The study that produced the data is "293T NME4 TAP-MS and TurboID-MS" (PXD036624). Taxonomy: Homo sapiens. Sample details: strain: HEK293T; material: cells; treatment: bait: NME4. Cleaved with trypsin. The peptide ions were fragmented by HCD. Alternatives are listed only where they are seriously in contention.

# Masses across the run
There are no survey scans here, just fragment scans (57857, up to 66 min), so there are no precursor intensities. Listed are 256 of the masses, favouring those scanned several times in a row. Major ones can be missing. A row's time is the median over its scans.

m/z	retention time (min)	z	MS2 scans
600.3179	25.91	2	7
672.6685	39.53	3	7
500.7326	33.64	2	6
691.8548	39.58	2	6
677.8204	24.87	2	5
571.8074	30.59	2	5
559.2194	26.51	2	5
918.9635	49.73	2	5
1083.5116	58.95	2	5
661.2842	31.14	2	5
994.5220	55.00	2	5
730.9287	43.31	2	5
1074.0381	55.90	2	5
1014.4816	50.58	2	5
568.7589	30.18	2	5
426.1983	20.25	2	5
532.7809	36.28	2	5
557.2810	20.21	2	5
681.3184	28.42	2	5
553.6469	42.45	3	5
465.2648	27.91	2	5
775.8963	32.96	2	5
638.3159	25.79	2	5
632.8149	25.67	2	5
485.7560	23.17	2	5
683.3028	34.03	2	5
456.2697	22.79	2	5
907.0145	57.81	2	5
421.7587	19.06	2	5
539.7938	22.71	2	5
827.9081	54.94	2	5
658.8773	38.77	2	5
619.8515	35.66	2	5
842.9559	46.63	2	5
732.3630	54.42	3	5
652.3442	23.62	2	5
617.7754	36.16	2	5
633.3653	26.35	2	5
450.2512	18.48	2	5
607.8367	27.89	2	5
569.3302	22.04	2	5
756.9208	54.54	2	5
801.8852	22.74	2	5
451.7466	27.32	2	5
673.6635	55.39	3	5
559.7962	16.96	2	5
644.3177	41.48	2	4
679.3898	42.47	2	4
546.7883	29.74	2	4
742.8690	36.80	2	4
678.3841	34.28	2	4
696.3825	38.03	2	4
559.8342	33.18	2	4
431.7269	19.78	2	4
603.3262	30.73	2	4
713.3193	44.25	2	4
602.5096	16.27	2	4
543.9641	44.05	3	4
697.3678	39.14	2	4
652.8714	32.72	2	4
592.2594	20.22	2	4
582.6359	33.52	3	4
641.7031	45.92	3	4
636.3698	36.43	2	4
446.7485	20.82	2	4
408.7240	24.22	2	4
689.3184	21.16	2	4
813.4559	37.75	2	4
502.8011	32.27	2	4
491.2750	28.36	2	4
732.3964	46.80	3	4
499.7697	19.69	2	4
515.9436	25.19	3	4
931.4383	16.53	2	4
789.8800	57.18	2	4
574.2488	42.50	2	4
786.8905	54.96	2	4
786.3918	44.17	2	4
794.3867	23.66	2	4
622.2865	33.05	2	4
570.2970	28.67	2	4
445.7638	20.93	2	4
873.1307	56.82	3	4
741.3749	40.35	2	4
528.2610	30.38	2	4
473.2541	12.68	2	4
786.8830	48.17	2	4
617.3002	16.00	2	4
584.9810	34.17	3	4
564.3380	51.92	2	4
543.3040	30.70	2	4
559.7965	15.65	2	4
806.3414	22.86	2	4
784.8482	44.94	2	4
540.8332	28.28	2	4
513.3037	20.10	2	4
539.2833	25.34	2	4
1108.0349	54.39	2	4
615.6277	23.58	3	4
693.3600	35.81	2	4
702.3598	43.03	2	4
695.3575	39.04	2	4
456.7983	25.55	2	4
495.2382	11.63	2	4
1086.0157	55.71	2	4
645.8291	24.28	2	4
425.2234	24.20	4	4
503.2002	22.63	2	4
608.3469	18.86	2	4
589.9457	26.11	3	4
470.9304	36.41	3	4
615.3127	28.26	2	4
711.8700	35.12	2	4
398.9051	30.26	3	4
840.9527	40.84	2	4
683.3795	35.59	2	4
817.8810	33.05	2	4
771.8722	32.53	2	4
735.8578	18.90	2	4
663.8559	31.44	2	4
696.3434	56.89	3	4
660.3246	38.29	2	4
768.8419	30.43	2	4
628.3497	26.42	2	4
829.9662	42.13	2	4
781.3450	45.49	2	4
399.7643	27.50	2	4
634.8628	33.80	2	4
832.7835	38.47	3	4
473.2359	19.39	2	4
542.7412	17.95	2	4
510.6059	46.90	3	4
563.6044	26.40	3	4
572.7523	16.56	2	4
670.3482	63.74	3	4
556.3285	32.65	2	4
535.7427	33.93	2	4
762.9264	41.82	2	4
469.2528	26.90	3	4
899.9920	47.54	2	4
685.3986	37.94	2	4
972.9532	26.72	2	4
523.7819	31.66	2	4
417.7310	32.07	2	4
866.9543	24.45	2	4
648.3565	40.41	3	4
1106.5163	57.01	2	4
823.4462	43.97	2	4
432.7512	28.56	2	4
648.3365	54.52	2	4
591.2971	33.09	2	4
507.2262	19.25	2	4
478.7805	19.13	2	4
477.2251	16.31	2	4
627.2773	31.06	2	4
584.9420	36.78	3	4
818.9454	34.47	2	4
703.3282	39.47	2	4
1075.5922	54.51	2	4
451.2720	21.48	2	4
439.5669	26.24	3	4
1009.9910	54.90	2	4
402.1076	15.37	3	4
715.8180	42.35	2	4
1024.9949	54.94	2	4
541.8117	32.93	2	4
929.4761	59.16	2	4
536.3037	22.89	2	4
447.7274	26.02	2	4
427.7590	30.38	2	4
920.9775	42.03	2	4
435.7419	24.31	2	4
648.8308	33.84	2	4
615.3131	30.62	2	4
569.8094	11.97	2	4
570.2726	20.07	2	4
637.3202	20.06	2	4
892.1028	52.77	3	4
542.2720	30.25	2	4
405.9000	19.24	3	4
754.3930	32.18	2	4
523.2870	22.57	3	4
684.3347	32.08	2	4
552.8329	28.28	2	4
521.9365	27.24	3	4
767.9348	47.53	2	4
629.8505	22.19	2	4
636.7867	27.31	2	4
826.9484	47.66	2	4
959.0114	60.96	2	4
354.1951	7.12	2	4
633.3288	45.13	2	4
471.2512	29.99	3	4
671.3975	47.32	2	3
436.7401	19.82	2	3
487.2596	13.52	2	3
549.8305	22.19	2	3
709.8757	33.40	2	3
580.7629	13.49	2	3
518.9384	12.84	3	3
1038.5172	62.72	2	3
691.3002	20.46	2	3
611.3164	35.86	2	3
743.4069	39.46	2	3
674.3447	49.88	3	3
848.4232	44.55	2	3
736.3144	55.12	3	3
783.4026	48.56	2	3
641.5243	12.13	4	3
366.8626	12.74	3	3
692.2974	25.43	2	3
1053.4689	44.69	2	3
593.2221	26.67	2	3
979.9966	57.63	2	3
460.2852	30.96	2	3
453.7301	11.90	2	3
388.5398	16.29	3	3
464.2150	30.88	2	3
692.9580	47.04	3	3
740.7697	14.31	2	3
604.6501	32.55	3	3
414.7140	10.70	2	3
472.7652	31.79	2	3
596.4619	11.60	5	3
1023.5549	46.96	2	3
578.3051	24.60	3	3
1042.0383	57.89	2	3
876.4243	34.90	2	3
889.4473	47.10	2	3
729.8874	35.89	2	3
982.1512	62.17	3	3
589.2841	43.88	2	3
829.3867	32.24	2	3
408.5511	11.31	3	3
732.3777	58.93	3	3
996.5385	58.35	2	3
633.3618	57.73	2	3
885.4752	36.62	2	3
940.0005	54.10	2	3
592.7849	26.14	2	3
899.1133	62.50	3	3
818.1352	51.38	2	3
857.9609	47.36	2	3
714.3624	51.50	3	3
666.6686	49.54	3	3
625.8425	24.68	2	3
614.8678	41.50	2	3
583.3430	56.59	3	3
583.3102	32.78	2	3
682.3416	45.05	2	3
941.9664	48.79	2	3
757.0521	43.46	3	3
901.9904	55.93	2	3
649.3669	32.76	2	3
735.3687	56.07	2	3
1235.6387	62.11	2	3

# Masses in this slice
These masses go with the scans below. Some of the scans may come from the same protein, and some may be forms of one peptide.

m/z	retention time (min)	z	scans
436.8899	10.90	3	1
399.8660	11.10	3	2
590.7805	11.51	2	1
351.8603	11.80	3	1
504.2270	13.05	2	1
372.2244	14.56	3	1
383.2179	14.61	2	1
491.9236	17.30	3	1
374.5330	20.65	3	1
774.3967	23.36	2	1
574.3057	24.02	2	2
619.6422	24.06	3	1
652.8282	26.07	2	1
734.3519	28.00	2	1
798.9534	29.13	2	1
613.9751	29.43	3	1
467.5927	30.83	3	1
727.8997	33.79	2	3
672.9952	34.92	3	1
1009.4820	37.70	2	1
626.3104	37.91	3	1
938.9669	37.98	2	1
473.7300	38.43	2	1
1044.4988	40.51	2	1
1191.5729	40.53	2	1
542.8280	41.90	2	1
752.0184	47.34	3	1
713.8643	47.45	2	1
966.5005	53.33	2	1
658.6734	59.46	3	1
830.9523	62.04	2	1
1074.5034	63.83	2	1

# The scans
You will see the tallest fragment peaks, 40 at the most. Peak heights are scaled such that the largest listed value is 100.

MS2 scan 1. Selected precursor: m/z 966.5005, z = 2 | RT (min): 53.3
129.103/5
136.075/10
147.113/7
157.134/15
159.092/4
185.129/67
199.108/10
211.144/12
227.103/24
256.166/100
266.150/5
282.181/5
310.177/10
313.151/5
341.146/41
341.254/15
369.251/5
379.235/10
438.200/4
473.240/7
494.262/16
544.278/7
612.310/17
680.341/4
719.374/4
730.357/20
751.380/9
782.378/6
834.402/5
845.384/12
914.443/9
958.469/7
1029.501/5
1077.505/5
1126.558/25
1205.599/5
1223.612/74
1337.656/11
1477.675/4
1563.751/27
Proposed peptide: LAALPENPPAIDWAYYK
Assignment confidence: 0.99
Runners-up: none in contention
From: ATP synthase peripheral stalk subunit d, mitochondrial (ATP5PD, O75947)
Ion assignments: 129.103 -> y1-H2O; 136.075 -> imm Y; 147.113 -> y1; 157.134 -> a2; 159.092 -> imm W; 185.129 -> b2; 199.108 -> internal PE-CO; 211.144 -> internal LP; 227.103 -> internal PE; 256.166 -> b3; 266.150 -> internal PPA; 282.181 -> internal ALP; 310.177 -> y2; 341.146 -> internal PEN; 341.254 -> a4; 369.251 -> b4; 379.235 -> internal PPAI; 438.200 -> internal PENP; 473.240 -> y3; 494.262 -> internal PPAID; 544.278 -> y4; 612.310 -> y10^2; 680.341 -> internal PPAIDW; 730.357 -> y5; 782.378 -> y13^2; 845.384 -> y6; 958.469 -> y7; 1029.501 -> y8; 1126.558 -> y9; 1205.599 -> y10-H2O; 1223.612 -> y10; 1337.656 -> y11; 1563.751 -> y13

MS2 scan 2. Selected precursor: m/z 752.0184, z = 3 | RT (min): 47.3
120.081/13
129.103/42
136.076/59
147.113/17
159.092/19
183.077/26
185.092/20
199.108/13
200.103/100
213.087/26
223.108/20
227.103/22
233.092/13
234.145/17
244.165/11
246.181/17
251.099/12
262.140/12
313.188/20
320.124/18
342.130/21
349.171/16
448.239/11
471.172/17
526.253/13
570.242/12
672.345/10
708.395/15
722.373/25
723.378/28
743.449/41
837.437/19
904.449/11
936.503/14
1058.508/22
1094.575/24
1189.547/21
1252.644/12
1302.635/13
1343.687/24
Proposed peptide: DPEPEDEVPDVKLDWEDVK
Assignment confidence: 0.90
Runners-up: none in contention
From: Small ribosomal subunit protein uS5m (MRPS5, P82675)
Ion assignments: 129.103 -> y1-H2O; 147.113 -> y1; 159.092 -> imm W; 185.092 -> a2; 213.087 -> b2; 246.181 -> y2; 342.130 -> b3; 672.345 -> y11^2; 904.449 -> y7; 1343.687 -> y11

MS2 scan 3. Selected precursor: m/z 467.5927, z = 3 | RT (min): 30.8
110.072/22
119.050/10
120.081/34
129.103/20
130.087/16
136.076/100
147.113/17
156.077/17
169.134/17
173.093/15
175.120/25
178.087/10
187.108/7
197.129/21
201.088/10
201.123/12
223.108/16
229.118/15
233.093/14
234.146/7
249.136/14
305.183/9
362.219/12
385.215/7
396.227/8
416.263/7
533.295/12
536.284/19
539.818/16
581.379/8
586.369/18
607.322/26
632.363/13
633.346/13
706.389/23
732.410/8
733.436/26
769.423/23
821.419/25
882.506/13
Proposed peptide: EVLELGQVLDTGK
Assignment confidence: 0.90
Runners-up: YSAPVIHVLDASK selected as M+1 (prob. 0.05)
More than one peptide fits the precursor and some of the fragments.
From: Protein canopy homolog 4 (CNPY4, Q8N129)
Ion assignments, taking the likeliest candidate: 129.103 -> y1-H2O; 130.087 -> y1-NH3; 147.113 -> y1; 187.108 -> y2-NH3; 201.123 -> a2; 229.118 -> b2; 305.183 -> y3; 533.295 -> y5; 632.363 -> y6
Likely co-fragmented peptide: IDVAFVDR/2 at m/z 467.75, with 175.120 -> y1; 536.284 -> y4; 607.322 -> y5; 706.389 -> y6; 821.419 -> y7

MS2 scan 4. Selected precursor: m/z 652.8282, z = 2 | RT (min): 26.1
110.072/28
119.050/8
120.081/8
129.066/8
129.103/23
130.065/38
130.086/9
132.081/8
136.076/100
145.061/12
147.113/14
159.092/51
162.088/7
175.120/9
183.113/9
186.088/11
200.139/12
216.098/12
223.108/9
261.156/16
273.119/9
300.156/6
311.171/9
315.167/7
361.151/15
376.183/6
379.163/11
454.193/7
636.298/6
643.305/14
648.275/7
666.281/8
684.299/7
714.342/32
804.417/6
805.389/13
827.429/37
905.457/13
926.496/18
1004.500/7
Proposed peptide: not identified

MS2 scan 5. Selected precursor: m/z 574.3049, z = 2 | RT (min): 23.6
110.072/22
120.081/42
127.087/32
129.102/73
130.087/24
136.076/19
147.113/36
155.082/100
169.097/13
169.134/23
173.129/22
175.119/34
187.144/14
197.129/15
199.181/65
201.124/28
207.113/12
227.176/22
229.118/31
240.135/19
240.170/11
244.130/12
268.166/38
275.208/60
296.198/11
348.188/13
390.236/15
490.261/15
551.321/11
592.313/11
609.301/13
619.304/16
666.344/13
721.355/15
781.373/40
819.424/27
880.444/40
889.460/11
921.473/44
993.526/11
Proposed peptide: (+26)-AGLVDDFEKK
Assignment confidence: 0.85
Runners-up: none in contention
From: ATP synthase peripheral stalk subunit d, mitochondrial (ATP5PD, O75947)
Ion assignments: 120.081 -> imm F; 127.087 -> a2; 129.102 -> y1-H2O; 130.087 -> y1-NH3; 147.113 -> y1; 155.082 -> b2; 240.170 -> a3; 268.166 -> b3; 275.208 -> y2; 551.321 -> y4; 666.344 -> y5; 781.373 -> y6; 880.444 -> y7; 993.526 -> y8

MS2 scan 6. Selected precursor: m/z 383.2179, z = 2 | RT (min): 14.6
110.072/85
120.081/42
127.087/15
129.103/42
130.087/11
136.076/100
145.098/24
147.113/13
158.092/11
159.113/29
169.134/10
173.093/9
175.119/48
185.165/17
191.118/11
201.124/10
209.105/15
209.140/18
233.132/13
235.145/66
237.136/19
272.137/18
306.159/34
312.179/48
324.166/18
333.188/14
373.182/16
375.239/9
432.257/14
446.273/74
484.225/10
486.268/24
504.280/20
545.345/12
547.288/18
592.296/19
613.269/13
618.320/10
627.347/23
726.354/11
Proposed peptide: TFAALSR
Assignment confidence: 0.95
Runners-up: none in contention
From: Nyctalopin (NYX, Q9GZU5)
Ion assignments: 120.081 -> imm F; 158.092 -> y1-NH3; 175.119 -> y1; 373.182 -> b4-H2O; 375.239 -> y3; 446.273 -> y4; 486.268 -> b5-H2O; 504.280 -> b5

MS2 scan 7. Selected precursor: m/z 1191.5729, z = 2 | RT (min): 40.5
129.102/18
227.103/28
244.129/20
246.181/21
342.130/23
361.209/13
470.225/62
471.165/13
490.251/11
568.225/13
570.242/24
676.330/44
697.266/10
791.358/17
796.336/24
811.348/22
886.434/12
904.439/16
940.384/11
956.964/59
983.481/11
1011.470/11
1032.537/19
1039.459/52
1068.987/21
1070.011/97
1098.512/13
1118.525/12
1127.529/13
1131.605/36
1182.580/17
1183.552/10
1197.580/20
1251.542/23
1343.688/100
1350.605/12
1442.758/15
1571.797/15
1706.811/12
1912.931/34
Relative to scan 2, the neutral mass is about 128.10 Da heavier. Recurring here: that scan's y2, y7 and y11. Moved by the same mass: that scan's b3 to 470.225 (b4 here).
Proposed peptide: KDPEPEDEVPDVKLDWEDVK
Assignment confidence: 0.99
Runners-up: none in contention
From: Small ribosomal subunit protein uS5m (MRPS5, P82675)
Ion assignments: 129.102 -> y1-H2O; 227.103 -> b2-NH3; 244.129 -> b2; 246.181 -> y2; 342.130 -> internal DPE; 361.209 -> y3; 470.225 -> b4; 490.251 -> y4; 568.225 -> internal PEPED; 570.242 -> internal PEDEV; 676.330 -> y5; 697.266 -> internal PEPEDE; 791.358 -> y6; 811.348 -> b7; 886.434 -> y7-H2O; 904.439 -> y7; 940.384 -> b8; 956.964 -> y16^2; 1011.470 -> b17^2; 1032.537 -> y8; 1039.459 -> b9; 1068.987 -> b18^2; 1070.011 -> y18^2; 1118.525 -> b19^2; 1127.529 -> y19^2; 1131.605 -> y9; 1251.542 -> b11; 1343.688 -> y11; 1350.605 -> b12; 1442.758 -> y12; 1571.797 -> y13; 1706.811 -> b15; 1912.931 -> y16

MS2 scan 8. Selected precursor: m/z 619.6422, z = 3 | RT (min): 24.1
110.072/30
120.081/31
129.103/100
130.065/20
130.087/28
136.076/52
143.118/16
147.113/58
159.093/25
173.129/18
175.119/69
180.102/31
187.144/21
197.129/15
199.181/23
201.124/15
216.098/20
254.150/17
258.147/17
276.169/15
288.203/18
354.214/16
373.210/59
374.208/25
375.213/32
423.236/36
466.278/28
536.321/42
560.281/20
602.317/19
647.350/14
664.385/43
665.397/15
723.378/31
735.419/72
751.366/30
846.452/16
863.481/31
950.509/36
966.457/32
Proposed peptide: LMKEEQM(ox)SQAQLFTR selected as M+1
Assignment confidence: 0.70
Runners-up: LM(ox)KEEQMSQAQLFTR selected as M+1 (prob. 0.30)
Too few site-determining ions to place the modification firmly.
From: Acyl-coenzyme A thioesterase THEM4 (THEM4, Q5T1C6)
Ion assignments, taking the likeliest candidate: 120.081 -> imm F; 175.119 -> y1; 276.169 -> y2; 423.236 -> y3; 536.321 -> y4; 647.350 -> y5-NH3; 664.385 -> y5; 735.419 -> y6; 846.452 -> y7-NH3; 863.481 -> y7; 950.509 -> y8

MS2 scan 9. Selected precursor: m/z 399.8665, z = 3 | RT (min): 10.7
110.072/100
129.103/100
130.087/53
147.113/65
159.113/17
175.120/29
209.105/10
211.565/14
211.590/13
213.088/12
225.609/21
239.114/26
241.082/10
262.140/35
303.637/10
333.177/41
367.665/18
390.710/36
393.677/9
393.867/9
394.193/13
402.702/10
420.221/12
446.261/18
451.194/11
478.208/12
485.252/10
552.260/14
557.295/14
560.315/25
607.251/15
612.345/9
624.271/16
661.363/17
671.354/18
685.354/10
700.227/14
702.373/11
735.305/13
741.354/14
Proposed peptide: QETHQQLADK
Assignment confidence: 0.99
Runners-up: none in contention
From: Small ribosomal subunit protein uS5m (MRPS5, P82675)
Ion assignments: 110.072 -> imm H; 129.103 -> y1-H2O; 130.087 -> y1-NH3; 147.113 -> y1; 239.114 -> internal TH; 241.082 -> b2-NH3; 262.140 -> y2; 303.637 -> b5-H2O^2; 333.177 -> y3; 367.665 -> b6-H2O^2; 393.867 -> prec-H2O^3; 394.193 -> prec-NH3^3; 420.221 -> y7^2; 446.261 -> y4; 478.208 -> b4-H2O; 557.295 -> y5-NH3; 607.251 -> b5-NH3; 624.271 -> b5; 685.354 -> y6-NH3; 702.373 -> y6; 735.305 -> b6-NH3

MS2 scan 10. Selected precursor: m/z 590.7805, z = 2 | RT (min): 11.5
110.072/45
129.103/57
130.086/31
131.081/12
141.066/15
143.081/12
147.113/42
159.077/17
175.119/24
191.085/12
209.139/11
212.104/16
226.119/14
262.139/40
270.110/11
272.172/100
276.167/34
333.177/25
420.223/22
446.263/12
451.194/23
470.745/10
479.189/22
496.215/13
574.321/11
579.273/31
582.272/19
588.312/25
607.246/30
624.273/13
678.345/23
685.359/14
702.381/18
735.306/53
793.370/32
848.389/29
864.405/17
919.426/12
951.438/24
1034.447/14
Proposed peptide: Q(-nh3)ETHQQLADK
Assignment confidence: 0.40
Runners-up: none in contention
From: Small ribosomal subunit protein uS5m (MRPS5, P82675), if the peptide is right
Ion assignments: 110.072 -> imm H; 129.103 -> y1-H2O; 130.086 -> y1-NH3; 147.113 -> y1; 262.139 -> y2; 333.177 -> y3; 420.223 -> y7^2; 446.263 -> y4; 451.194 -> a4; 470.745 -> y8^2; 479.189 -> b4; 496.215 -> internal ETHQ; 574.321 -> y5; 582.272 -> prec-NH3^2; 607.246 -> b5; 702.381 -> y6; 735.306 -> b6; 848.389 -> b7; 919.426 -> b8; 1034.447 -> b9

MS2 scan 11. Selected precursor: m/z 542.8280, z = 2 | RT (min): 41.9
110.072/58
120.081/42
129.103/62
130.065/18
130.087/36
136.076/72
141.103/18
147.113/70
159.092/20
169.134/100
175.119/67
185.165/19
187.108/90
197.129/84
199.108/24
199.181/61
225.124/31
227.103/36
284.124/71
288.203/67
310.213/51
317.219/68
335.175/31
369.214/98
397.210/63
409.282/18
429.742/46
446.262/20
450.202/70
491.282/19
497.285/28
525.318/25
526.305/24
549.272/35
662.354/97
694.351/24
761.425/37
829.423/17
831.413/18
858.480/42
Proposed peptide: LIPVLVN(deam)GMK
Assignment confidence: 0.99
Runners-up: none in contention
From: Transportin-1 (TNPO1, Q92973)
Ion assignments: 129.103 -> y1-H2O; 130.087 -> y1-NH3; 147.113 -> y1; 199.181 -> a2; 310.213 -> internal IPV; 335.175 -> y3; 409.282 -> internal PVLV; 429.742 -> y8^2; 450.202 -> y4; 549.272 -> y5; 662.354 -> y6; 761.425 -> y7; 858.480 -> y8

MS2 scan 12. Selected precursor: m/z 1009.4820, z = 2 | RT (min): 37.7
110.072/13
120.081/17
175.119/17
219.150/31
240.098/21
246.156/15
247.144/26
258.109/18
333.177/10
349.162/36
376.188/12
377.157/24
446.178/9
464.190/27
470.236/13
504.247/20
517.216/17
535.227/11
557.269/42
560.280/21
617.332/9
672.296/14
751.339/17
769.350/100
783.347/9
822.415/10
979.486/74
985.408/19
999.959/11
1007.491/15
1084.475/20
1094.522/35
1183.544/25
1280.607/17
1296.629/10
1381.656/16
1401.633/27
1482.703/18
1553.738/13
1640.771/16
Proposed peptide: FVEQLGSYDPLPN(deam)SHGEK
Assignment confidence: 0.99
Runners-up: none in contention
From: Small ribosomal subunit protein bS16m (MRPS16, Q9Y3D3)
Ion assignments: 110.072 -> imm H; 120.081 -> imm F; 219.150 -> a2; 240.098 -> internal EQ-H2O; 247.144 -> b2; 258.109 -> internal EQ; 333.177 -> y3; 376.188 -> b3; 470.236 -> y4; 504.247 -> b4; 557.269 -> y5; 617.332 -> b5; 672.296 -> y6; 751.339 -> y7-H2O; 769.350 -> y7; 979.486 -> y9; 1094.522 -> y10; 1401.633 -> y13

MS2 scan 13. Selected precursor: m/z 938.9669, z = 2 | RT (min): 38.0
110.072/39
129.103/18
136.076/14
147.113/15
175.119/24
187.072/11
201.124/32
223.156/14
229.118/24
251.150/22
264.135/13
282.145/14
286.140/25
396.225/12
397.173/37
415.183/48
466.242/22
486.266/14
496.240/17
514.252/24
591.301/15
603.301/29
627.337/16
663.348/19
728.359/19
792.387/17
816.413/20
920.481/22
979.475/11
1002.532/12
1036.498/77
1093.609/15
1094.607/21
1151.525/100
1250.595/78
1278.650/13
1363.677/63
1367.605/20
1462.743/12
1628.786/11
Proposed peptide: EVADVLVDGYNVHYGAR
Assignment confidence: 0.99
Runners-up: none in contention
From: Mitochondrial disaggregase (CLPB, Q9H078)
Ion assignments: 110.072 -> imm H; 136.076 -> imm Y; 175.119 -> y1; 187.072 -> internal AD; 201.124 -> a2; 229.118 -> b2; 282.145 -> b3-H2O; 286.140 -> internal VAD; 397.173 -> b4-H2O; 415.183 -> b4; 466.242 -> y4; 496.240 -> b5-H2O; 514.252 -> b5; 603.301 -> y5; 627.337 -> b6; 816.413 -> y7; 979.475 -> y8; 1036.498 -> y9; 1151.525 -> y10; 1250.595 -> y11; 1363.677 -> y12; 1462.743 -> y13

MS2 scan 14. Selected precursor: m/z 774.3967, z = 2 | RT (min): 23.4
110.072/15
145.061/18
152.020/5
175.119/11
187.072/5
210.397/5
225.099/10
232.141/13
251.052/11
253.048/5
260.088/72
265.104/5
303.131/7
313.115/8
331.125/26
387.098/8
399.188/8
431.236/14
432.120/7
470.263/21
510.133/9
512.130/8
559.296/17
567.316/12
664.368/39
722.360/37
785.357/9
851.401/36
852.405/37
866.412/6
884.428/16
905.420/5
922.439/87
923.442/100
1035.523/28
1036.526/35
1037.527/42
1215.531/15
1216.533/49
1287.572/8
Proposed peptide: HSQN(deam)GFIVPPPPEK
Assignment confidence: 0.75
Runners-up: none in contention
From: Sorting nexin-1 (SNX1, Q13596), if the peptide is right
Ion assignments: 110.072 -> imm H; 225.099 -> b2; 470.263 -> y4; 567.316 -> y5; 664.368 -> y6; 785.357 -> b7; 866.412 -> b8-H2O; 884.428 -> b8

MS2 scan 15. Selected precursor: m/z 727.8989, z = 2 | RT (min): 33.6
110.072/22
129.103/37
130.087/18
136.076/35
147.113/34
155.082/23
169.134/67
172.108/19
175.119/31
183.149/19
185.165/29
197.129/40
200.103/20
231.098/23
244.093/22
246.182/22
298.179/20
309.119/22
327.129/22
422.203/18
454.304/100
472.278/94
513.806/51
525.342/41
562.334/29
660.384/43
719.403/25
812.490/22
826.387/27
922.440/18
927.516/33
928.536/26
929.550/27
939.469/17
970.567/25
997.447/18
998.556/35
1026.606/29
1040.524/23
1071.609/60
Proposed peptide: QAGSLASLSDAPPLK
Assignment confidence: 0.90
Runners-up: none in contention
From: Centrosomal protein 43 (CEP43, O95684)
Ion assignments: 129.103 -> y1-H2O; 130.087 -> y1-NH3; 147.113 -> y1; 172.108 -> a2; 200.103 -> b2; 327.129 -> b4-NH3; 454.304 -> y4; 525.342 -> y5; 927.516 -> y9; 998.556 -> y10

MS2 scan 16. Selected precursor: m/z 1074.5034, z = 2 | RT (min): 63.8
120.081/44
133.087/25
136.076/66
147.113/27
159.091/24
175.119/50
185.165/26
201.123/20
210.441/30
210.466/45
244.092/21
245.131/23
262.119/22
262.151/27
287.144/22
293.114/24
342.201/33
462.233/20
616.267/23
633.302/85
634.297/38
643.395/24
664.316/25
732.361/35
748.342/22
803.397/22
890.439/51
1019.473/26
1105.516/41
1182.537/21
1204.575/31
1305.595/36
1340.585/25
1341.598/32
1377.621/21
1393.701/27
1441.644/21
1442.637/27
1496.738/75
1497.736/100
Proposed peptide: unknown

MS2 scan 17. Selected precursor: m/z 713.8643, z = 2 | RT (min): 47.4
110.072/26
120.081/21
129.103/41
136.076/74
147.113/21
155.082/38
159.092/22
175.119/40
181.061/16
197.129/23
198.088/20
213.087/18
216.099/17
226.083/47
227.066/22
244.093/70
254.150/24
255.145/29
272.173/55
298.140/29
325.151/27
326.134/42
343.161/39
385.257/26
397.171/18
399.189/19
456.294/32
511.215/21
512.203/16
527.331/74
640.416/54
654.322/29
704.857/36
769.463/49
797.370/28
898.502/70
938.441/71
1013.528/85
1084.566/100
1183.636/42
Proposed peptide: QDVADEEIAALPR
Assignment confidence: 0.99
Runners-up: none in contention
From: Small ribosomal subunit protein uS14m (MRPS14, O60783)
Ion assignments: 175.119 -> y1; 216.099 -> a2; 226.083 -> b2-H2O; 227.066 -> b2-NH3; 244.093 -> b2; 255.145 -> y2-NH3; 272.173 -> y2; 325.151 -> b3-H2O; 326.134 -> b3-NH3; 343.161 -> b3; 385.257 -> y3; 397.171 -> b4-NH3; 456.294 -> y4; 511.215 -> b5-H2O; 512.203 -> b5-NH3; 527.331 -> y5; 640.416 -> y6; 704.857 -> prec-H2O^2; 769.463 -> y7; 898.502 -> y8; 1013.528 -> y9; 1084.566 -> y10; 1183.636 -> y11

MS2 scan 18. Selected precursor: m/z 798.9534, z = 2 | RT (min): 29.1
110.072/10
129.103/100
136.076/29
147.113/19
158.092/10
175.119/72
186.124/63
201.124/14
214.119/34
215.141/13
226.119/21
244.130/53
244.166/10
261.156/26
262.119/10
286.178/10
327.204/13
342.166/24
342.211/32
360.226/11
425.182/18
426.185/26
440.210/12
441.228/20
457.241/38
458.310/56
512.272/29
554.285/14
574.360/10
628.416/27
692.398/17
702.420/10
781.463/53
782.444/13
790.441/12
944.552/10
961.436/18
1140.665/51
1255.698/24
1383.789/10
Proposed peptide: NVKDPVEIQTLVNK
Assignment confidence: 0.99
Runners-up: none in contention
From: LYR motif-containing protein 4 (LYRM4, Q9HD34)
Ion assignments: 129.103 -> y1-H2O; 147.113 -> y1; 186.124 -> a2; 214.119 -> b2; 215.141 -> internal TL; 244.130 -> y2-NH3; 261.156 -> y2; 327.204 -> internal LVN; 342.211 -> b3; 360.226 -> y3; 440.210 -> b4-NH3; 457.241 -> b4; 512.272 -> b9^2; 554.285 -> b5; 574.360 -> y5; 692.398 -> y12^2; 702.420 -> y6; 790.441 -> prec-NH3^2; 944.552 -> y8; 1140.665 -> y10; 1255.698 -> y11; 1383.789 -> y12

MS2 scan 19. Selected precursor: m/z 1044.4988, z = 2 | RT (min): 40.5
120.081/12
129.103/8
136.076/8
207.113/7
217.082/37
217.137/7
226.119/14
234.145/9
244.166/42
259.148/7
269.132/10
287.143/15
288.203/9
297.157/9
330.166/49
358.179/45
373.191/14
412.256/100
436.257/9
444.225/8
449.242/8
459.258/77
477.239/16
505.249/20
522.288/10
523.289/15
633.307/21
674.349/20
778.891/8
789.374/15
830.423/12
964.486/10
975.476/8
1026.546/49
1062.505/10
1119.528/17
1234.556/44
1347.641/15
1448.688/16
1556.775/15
Proposed peptide: SELFYTLN(deam)GSSVDSQPQSK
Assignment confidence: 0.99
Runners-up: none in contention
From: Ubiquitin carboxyl-terminal hydrolase CYLD (CYLD, Q9NQC7)
Ion assignments: 120.081 -> imm F; 129.103 -> y1-H2O; 136.076 -> imm Y; 217.082 -> b2; 226.119 -> internal QP; 234.145 -> y2; 330.166 -> b3; 449.242 -> a4; 459.258 -> y4; 477.239 -> b4; 674.349 -> y6; 789.374 -> y7; 975.476 -> y9; 1062.505 -> y10; 1119.528 -> y11; 1234.556 -> y12; 1347.641 -> y13; 1448.688 -> y14

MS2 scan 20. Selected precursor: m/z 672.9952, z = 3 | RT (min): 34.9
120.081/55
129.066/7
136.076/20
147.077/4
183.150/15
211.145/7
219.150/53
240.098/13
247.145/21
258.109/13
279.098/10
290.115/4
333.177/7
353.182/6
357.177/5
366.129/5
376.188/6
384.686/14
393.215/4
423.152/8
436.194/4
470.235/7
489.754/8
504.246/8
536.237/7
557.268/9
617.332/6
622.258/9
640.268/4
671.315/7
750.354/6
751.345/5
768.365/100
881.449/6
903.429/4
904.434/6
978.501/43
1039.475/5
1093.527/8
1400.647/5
Against scan 12, the neutral mass is about 0.99 Da lighter. Shared peaks include scan 12's b2, b3, b4, b5, y3, y4 and y5. Shifted by that mass: scan 12's y6 to 671.315, y7 to 768.365, y9 to 978.501, y10 to 1093.527, y13 to 1400.647.
Proposed peptide: FVEQLGSYDPLPNSHGEK
Assignment confidence: 0.99
Runners-up: none in contention
From: Small ribosomal subunit protein bS16m (MRPS16, Q9Y3D3)
Ion assignments: 120.081 -> imm F; 136.076 -> imm Y; 183.150 -> internal PL-CO; 211.145 -> internal PL; 219.150 -> a2; 240.098 -> internal EQ-H2O; 247.145 -> b2; 258.109 -> internal EQ; 279.098 -> internal YD; 333.177 -> y3; 357.177 -> internal VEQ; 366.129 -> internal SYD; 376.188 -> b3; 384.686 -> y7^2; 423.152 -> internal GSYD; 436.194 -> internal PNSH; 470.235 -> y4; 489.754 -> y9^2; 504.246 -> b4; 557.268 -> y5; 617.332 -> b5; 622.258 -> internal PNSHGE; 671.315 -> y6; 750.354 -> y7-H2O; 751.345 -> y7-NH3; 768.365 -> y7; 881.449 -> y8; 978.501 -> y9; 1039.475 -> b9; 1093.527 -> y10; 1400.647 -> y13

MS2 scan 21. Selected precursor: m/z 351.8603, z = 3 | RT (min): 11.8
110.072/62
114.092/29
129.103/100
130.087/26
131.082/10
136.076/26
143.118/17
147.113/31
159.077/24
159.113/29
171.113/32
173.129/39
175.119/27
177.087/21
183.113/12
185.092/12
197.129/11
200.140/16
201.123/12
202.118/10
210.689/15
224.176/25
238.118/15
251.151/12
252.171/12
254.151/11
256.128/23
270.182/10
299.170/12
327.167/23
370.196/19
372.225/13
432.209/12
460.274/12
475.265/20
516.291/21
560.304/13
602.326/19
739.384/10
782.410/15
Proposed peptide: ASISVHSPQK
Assignment confidence: 0.90
Runners-up: none in contention
From: A-kinase anchor protein 10, mitochondrial (AKAP10, O43572)
Ion assignments: 110.072 -> imm H; 129.103 -> y1-H2O; 130.087 -> y1-NH3; 131.082 -> a2; 147.113 -> y1; 159.077 -> b2; 254.151 -> b3-H2O; 299.170 -> y8^3; 372.225 -> y3; 782.410 -> y7

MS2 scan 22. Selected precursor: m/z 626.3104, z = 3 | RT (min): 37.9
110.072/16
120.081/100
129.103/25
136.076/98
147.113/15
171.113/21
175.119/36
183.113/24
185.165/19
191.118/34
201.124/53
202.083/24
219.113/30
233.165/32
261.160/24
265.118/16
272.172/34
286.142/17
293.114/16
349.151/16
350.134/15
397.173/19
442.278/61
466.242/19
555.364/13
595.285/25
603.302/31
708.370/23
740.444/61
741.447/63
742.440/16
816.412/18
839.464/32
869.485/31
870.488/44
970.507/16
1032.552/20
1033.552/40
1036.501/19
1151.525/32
The same neutral mass as scan 13, in a different charge state and at about the same time. Recurring here: that scan's y1, y4, y5, y7, y9 and y10.
Proposed peptide: EVADVLVDGYNVHYGAR
Assignment confidence: 0.90
Runners-up: none in contention
From: Mitochondrial disaggregase (CLPB, Q9H078)
Ion assignments: 110.072 -> imm H; 136.076 -> imm Y; 175.119 -> y1; 201.124 -> a2; 286.142 -> internal VAD; 397.173 -> b4-H2O; 466.242 -> y4; 603.302 -> y5; 816.412 -> y7; 1036.501 -> y9; 1151.525 -> y10

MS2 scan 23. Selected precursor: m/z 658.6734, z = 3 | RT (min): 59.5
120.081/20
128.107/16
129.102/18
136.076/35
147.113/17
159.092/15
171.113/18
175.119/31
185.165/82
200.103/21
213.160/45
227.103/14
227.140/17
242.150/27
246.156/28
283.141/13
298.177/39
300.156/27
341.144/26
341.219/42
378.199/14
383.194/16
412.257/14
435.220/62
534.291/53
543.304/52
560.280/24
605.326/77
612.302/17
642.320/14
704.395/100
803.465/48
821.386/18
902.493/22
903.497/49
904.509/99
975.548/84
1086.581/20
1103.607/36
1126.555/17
Proposed peptide: (ac)-LAALPENPPAIDWAYYK
Assignment confidence: 0.40
Runners-up: none in contention
From: ATP synthase peripheral stalk subunit d, mitochondrial (ATP5PD, O75947), if the peptide is right
Ion assignments: 128.107 -> a1; 129.102 -> y1-H2O; 136.076 -> imm Y; 147.113 -> y1; 159.092 -> imm W; 227.140 -> b2; 298.177 -> b3; 612.302 -> y10^2; 1126.555 -> y9

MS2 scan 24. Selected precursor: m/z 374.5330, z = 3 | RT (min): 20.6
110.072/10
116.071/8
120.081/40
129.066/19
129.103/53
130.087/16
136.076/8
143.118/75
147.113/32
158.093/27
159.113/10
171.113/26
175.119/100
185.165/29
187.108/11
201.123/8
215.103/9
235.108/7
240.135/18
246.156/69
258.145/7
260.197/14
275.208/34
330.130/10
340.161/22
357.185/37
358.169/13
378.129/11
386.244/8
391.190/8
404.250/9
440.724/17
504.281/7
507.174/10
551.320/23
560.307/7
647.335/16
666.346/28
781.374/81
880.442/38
Against scan 5, this peptide measures about 26.02 Da lighter. The peaks in common include scan 5's y1, y2, y4, y5, y6 and y7. Moved by the same mass: scan 5's b2 to 129.066.
Proposed peptide: AGLVDDFEKK
Assignment confidence: 0.99
Runners-up: none in contention
From: ATP synthase peripheral stalk subunit d, mitochondrial (ATP5PD, O75947)
Ion assignments: 120.081 -> imm F; 129.066 -> b2; 129.103 -> y1-H2O; 130.087 -> y1-NH3; 147.113 -> y1; 275.208 -> y2; 330.130 -> internal VDD; 378.129 -> internal DDF; 386.244 -> y3-H2O; 391.190 -> y6^2; 404.250 -> y3; 440.724 -> y7^2; 507.174 -> internal DDFE; 551.320 -> y4; 666.346 -> y5; 781.374 -> y6; 880.442 -> y7

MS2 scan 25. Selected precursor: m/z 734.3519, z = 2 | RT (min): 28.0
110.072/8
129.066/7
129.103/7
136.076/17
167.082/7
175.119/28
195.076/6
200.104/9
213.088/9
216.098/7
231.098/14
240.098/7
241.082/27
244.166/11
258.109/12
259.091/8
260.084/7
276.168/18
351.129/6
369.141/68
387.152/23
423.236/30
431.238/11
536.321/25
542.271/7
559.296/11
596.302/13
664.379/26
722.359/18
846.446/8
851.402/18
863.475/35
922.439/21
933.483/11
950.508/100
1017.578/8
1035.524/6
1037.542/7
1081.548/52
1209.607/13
Proposed peptide: EEQMSQAQLFTR
Assignment confidence: 0.99
Runners-up: none in contention
From: Acyl-coenzyme A thioesterase THEM4 (THEM4, Q5T1C6)
Ion assignments: 175.119 -> y1; 200.104 -> internal QA; 216.098 -> internal SQ; 231.098 -> a2; 240.098 -> internal EQ-H2O; 241.082 -> b2-H2O; 258.109 -> internal EQ; 259.091 -> b2; 276.168 -> y2; 369.141 -> b3-H2O; 387.152 -> b3; 423.236 -> y3; 536.321 -> y4; 596.302 -> y10-H2O^2; 664.379 -> y5; 846.446 -> y7-NH3; 863.475 -> y7; 933.483 -> y8-NH3; 950.508 -> y8; 1081.548 -> y9; 1209.607 -> y10

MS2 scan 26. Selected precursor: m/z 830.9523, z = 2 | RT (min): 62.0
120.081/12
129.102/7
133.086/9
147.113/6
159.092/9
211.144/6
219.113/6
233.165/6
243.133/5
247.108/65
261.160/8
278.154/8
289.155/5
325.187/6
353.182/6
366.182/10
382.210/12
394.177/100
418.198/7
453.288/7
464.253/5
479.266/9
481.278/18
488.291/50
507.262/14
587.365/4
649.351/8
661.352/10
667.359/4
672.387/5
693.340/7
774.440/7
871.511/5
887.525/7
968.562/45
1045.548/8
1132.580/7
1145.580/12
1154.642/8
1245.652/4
Proposed peptide: (+26)-YGFLWPGLNVPLMK
Assignment confidence: 0.85
Runners-up: none in contention
From: Small ribosomal subunit protein uS5m (MRPS5, P82675)
Ion assignments: 120.081 -> imm F; 129.102 -> y1-H2O; 147.113 -> y1; 159.092 -> imm W; 211.144 -> internal PL; 219.113 -> a2; 233.165 -> internal FL-CO; 247.108 -> b2; 261.160 -> internal FL; 278.154 -> y2; 366.182 -> a3; 382.210 -> internal PGLN; 394.177 -> b3; 479.266 -> a4; 481.278 -> internal PGLNV; 488.291 -> y4; 507.262 -> b4; 587.365 -> y5; 693.340 -> b5; 871.511 -> y8; 968.562 -> y9; 1154.642 -> y10

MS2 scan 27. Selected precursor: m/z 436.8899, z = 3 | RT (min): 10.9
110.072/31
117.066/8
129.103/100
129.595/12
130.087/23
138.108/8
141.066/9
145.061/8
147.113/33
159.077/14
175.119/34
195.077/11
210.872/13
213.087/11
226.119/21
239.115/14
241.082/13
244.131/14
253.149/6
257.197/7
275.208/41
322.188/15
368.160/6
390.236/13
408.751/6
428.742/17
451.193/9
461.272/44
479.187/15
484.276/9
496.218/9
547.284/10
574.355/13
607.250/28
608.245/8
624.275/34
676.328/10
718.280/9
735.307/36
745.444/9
Proposed peptide: (pyro)-QETHQQLADKK
Assignment confidence: 0.99
Runners-up: none in contention
From: Small ribosomal subunit protein uS5m (MRPS5, P82675)
Ion assignments: 110.072 -> imm H; 129.103 -> y1-H2O; 129.595 -> y2-NH3^2; 130.087 -> y1-NH3; 138.108 -> y2^2; 147.113 -> y1; 213.087 -> a2; 239.115 -> internal TH; 241.082 -> b2; 244.131 -> internal DK; 257.197 -> y2-H2O; 275.208 -> y2; 368.160 -> b6^2; 390.236 -> y3; 451.193 -> a4; 461.272 -> y4; 479.187 -> b4; 484.276 -> y8^2; 496.218 -> internal ETHQ; 574.355 -> y5; 607.250 -> b5; 718.280 -> b6-NH3; 735.307 -> b6

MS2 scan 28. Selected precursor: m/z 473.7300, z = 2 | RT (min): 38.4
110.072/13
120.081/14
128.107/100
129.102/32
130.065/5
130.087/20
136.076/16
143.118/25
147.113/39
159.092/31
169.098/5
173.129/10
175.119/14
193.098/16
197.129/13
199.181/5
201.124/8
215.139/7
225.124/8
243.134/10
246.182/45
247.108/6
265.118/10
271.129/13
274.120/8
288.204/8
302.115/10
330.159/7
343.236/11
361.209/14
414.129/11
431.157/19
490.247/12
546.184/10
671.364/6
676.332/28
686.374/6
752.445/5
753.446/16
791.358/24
Compared with scan 7, the neutral mass is about 1435.69 Da lighter. Recurring here: scan 7's y2, y3, y4, y5 and y6. Shifted by that mass: scan 7's b15 to 271.129 (b2 here).
Proposed peptide: (ac)-LDWEDVK
Assignment confidence: 0.85
Runners-up: none in contention
From: Small ribosomal subunit protein uS5m (MRPS5, P82675)
Ion assignments: 128.107 -> a1; 129.102 -> y1-H2O; 130.087 -> y1-NH3; 147.113 -> y1; 159.092 -> imm W; 243.134 -> a2; 246.182 -> y2; 271.129 -> b2; 274.120 -> internal DW-CO; 302.115 -> internal DW; 330.159 -> y5-NH3^2; 361.209 -> y3; 431.157 -> internal DWE; 490.247 -> y4; 546.184 -> internal DWED; 676.332 -> y5; 791.358 -> y6

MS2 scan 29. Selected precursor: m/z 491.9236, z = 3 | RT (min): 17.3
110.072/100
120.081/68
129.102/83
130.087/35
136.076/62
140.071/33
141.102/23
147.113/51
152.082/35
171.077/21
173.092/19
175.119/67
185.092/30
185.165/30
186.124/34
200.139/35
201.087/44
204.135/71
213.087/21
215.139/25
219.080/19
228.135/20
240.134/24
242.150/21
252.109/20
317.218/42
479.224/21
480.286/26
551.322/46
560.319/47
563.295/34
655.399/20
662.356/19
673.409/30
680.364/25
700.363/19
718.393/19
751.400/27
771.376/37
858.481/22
Proposed peptide: (ac)-HLADHGQLSGIQR
Assignment confidence: 0.30
Runners-up: none in contention
From: Small ribosomal subunit protein uS14m (MRPS14, O60783), if the peptide is right
Ion assignments: 110.072 -> imm H; 152.082 -> a1; 175.119 -> y1; 479.224 -> b4; 560.319 -> y5; 655.399 -> y6-H2O; 673.409 -> y6; 858.481 -> y8

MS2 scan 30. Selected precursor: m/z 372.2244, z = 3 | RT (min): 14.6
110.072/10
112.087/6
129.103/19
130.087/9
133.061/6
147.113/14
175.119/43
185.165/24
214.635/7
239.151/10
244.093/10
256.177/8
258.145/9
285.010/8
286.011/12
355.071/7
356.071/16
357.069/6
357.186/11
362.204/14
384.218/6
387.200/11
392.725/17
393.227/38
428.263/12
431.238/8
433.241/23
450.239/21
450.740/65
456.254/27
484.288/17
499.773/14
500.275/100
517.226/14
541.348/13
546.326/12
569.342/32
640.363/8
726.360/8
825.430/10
Proposed peptide: AREVLLASQK
Assignment confidence: 0.99
Runners-up: none in contention
From: Small ribosomal subunit protein bS16m (MRPS16, Q9Y3D3)
Ion assignments: 112.087 -> imm R-NH3; 129.103 -> y1-H2O; 130.087 -> y1-NH3; 147.113 -> y1; 258.145 -> y2-NH3; 357.186 -> b3; 362.204 -> y3; 428.263 -> a4; 433.241 -> y4; 456.254 -> b4; 541.348 -> a5; 546.326 -> y5; 569.342 -> b5

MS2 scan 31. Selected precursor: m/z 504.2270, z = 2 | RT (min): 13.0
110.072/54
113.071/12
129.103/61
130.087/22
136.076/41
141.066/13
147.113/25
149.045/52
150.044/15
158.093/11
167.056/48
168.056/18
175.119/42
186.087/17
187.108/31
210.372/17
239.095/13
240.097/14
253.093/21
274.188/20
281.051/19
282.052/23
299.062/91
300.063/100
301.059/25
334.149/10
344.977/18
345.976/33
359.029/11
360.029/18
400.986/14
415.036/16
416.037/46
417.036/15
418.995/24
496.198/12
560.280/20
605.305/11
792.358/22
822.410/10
Proposed peptide: (+26)-GGSMHMYAK
Assignment confidence: 0.35
Runners-up: none in contention
From: Pyruvate dehydrogenase E1 component subunit alpha, somatic form, mitochondrial (PDHA1, P08559), if the peptide is right
Ion assignments: 110.072 -> imm H; 113.071 -> a2; 129.103 -> y1-H2O; 130.087 -> y1-NH3; 136.076 -> imm Y; 141.066 -> b2; 147.113 -> y1; 496.198 -> b5

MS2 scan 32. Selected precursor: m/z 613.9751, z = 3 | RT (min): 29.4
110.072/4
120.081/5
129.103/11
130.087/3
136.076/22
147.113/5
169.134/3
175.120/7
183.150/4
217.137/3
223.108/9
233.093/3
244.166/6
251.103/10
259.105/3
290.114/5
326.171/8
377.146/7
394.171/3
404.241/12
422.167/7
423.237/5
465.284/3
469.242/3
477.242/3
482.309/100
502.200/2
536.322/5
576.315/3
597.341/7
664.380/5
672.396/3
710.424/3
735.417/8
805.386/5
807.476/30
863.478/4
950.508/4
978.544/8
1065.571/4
Against scan 25, this peptide measures about 372.21 Da heavier. Recurring here: that scan's y1, y3, y4, y5, y7 and y8.
Proposed peptide: LMKEEQMSQAQLFTR
Assignment confidence: 0.90
Runners-up: none in contention
From: Acyl-coenzyme A thioesterase THEM4 (THEM4, Q5T1C6)
Ion assignments: 120.081 -> imm F; 175.120 -> y1; 217.137 -> a2; 423.237 -> y3; 536.322 -> y4; 664.380 -> y5; 735.417 -> y6; 863.478 -> y7; 950.508 -> y8
Likely co-fragmented peptide: YSGNPLDPPLR/2 at m/z 614.82, with 251.103 -> b2; 422.167 -> b4; 482.309 -> y4; 597.341 -> y5; 710.424 -> y6; 807.476 -> y7; 978.544 -> y9; 1065.571 -> y10

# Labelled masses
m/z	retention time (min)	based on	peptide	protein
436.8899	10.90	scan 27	(pyro)-QETHQQLADKK	MRPS5
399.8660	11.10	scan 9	QETHQQLADK	MRPS5
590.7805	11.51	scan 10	Q(-nh3)ETHQQLADK (only a guess)	MRPS5, if the peptide is right
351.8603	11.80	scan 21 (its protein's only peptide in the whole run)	ASISVHSPQK	AKAP10 (rests on one peptide)
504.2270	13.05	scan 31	(+26)-GGSMHMYAK (only a guess)	PDHA1, if the peptide is right
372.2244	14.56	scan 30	AREVLLASQK	MRPS16
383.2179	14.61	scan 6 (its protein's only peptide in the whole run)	TFAALSR	NYX (rests on one peptide)
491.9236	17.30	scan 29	(ac)-HLADHGQLSGIQR (only a guess)	MRPS14, if the peptide is right
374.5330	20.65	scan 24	AGLVDDFEKK	ATP5PD
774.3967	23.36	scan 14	HSQN(deam)GFIVPPPPEK (uncertain)	SNX1, if the peptide is right
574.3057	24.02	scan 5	(+26)-AGLVDDFEKK	ATP5PD
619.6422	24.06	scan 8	LMKEEQM(ox)SQAQLFTR selected as M+1 (site uncertain)	THEM4
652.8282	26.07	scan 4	no label	-
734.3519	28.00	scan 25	EEQMSQAQLFTR	THEM4
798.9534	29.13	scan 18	NVKDPVEIQTLVNK	LYRM4
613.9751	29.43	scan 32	LMKEEQMSQAQLFTR	THEM4
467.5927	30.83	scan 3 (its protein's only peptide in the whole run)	EVLELGQVLDTGK	CNPY4 (rests on one peptide)
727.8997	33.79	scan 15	QAGSLASLSDAPPLK	CEP43
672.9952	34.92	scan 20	FVEQLGSYDPLPNSHGEK	MRPS16
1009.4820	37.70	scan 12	FVEQLGSYDPLPN(deam)SHGEK	MRPS16
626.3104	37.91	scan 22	EVADVLVDGYNVHYGAR	CLPB
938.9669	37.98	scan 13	EVADVLVDGYNVHYGAR	CLPB
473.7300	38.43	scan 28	(ac)-LDWEDVK	MRPS5
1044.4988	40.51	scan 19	SELFYTLN(deam)GSSVDSQPQSK	CYLD
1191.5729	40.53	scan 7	KDPEPEDEVPDVKLDWEDVK	MRPS5
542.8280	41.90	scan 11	LIPVLVN(deam)GMK	TNPO1
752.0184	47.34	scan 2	DPEPEDEVPDVKLDWEDVK	MRPS5
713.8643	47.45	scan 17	QDVADEEIAALPR	MRPS14
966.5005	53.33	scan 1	LAALPENPPAIDWAYYK	ATP5PD
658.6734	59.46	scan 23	(ac)-LAALPENPPAIDWAYYK (only a guess)	ATP5PD, if the peptide is right
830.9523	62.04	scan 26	(+26)-YGFLWPGLNVPLMK	MRPS5
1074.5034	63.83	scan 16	no label	-

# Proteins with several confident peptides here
- Scans 1, 5 and 24: 2 peptides of ATP synthase peripheral stalk subunit d, mitochondrial (ATP5PD, O75947). These scans cover residues 42-58 and 64-73 of its 161 residues. Scan 23 may belong here too.
- Scans 2, 7, 9, 26, 27 and 28: 6 peptides of Small ribosomal subunit protein uS5m (MRPS5, P82675). These scans cover residues 137-150, 356-366 and 393-412 of its 430 residues. Scan 10 may belong here too.
- Scans 8, 25 and 32: 2 peptides of Acyl-coenzyme A thioesterase THEM4 (THEM4, Q5T1C6). These scans cover residues 99-113 of its 240 residues.
- Scans 12, 20 and 30: 2 peptides of Small ribosomal subunit protein bS16m (MRPS16, Q9Y3D3). These scans cover residues 47-64 and 115-124 of its 137 residues.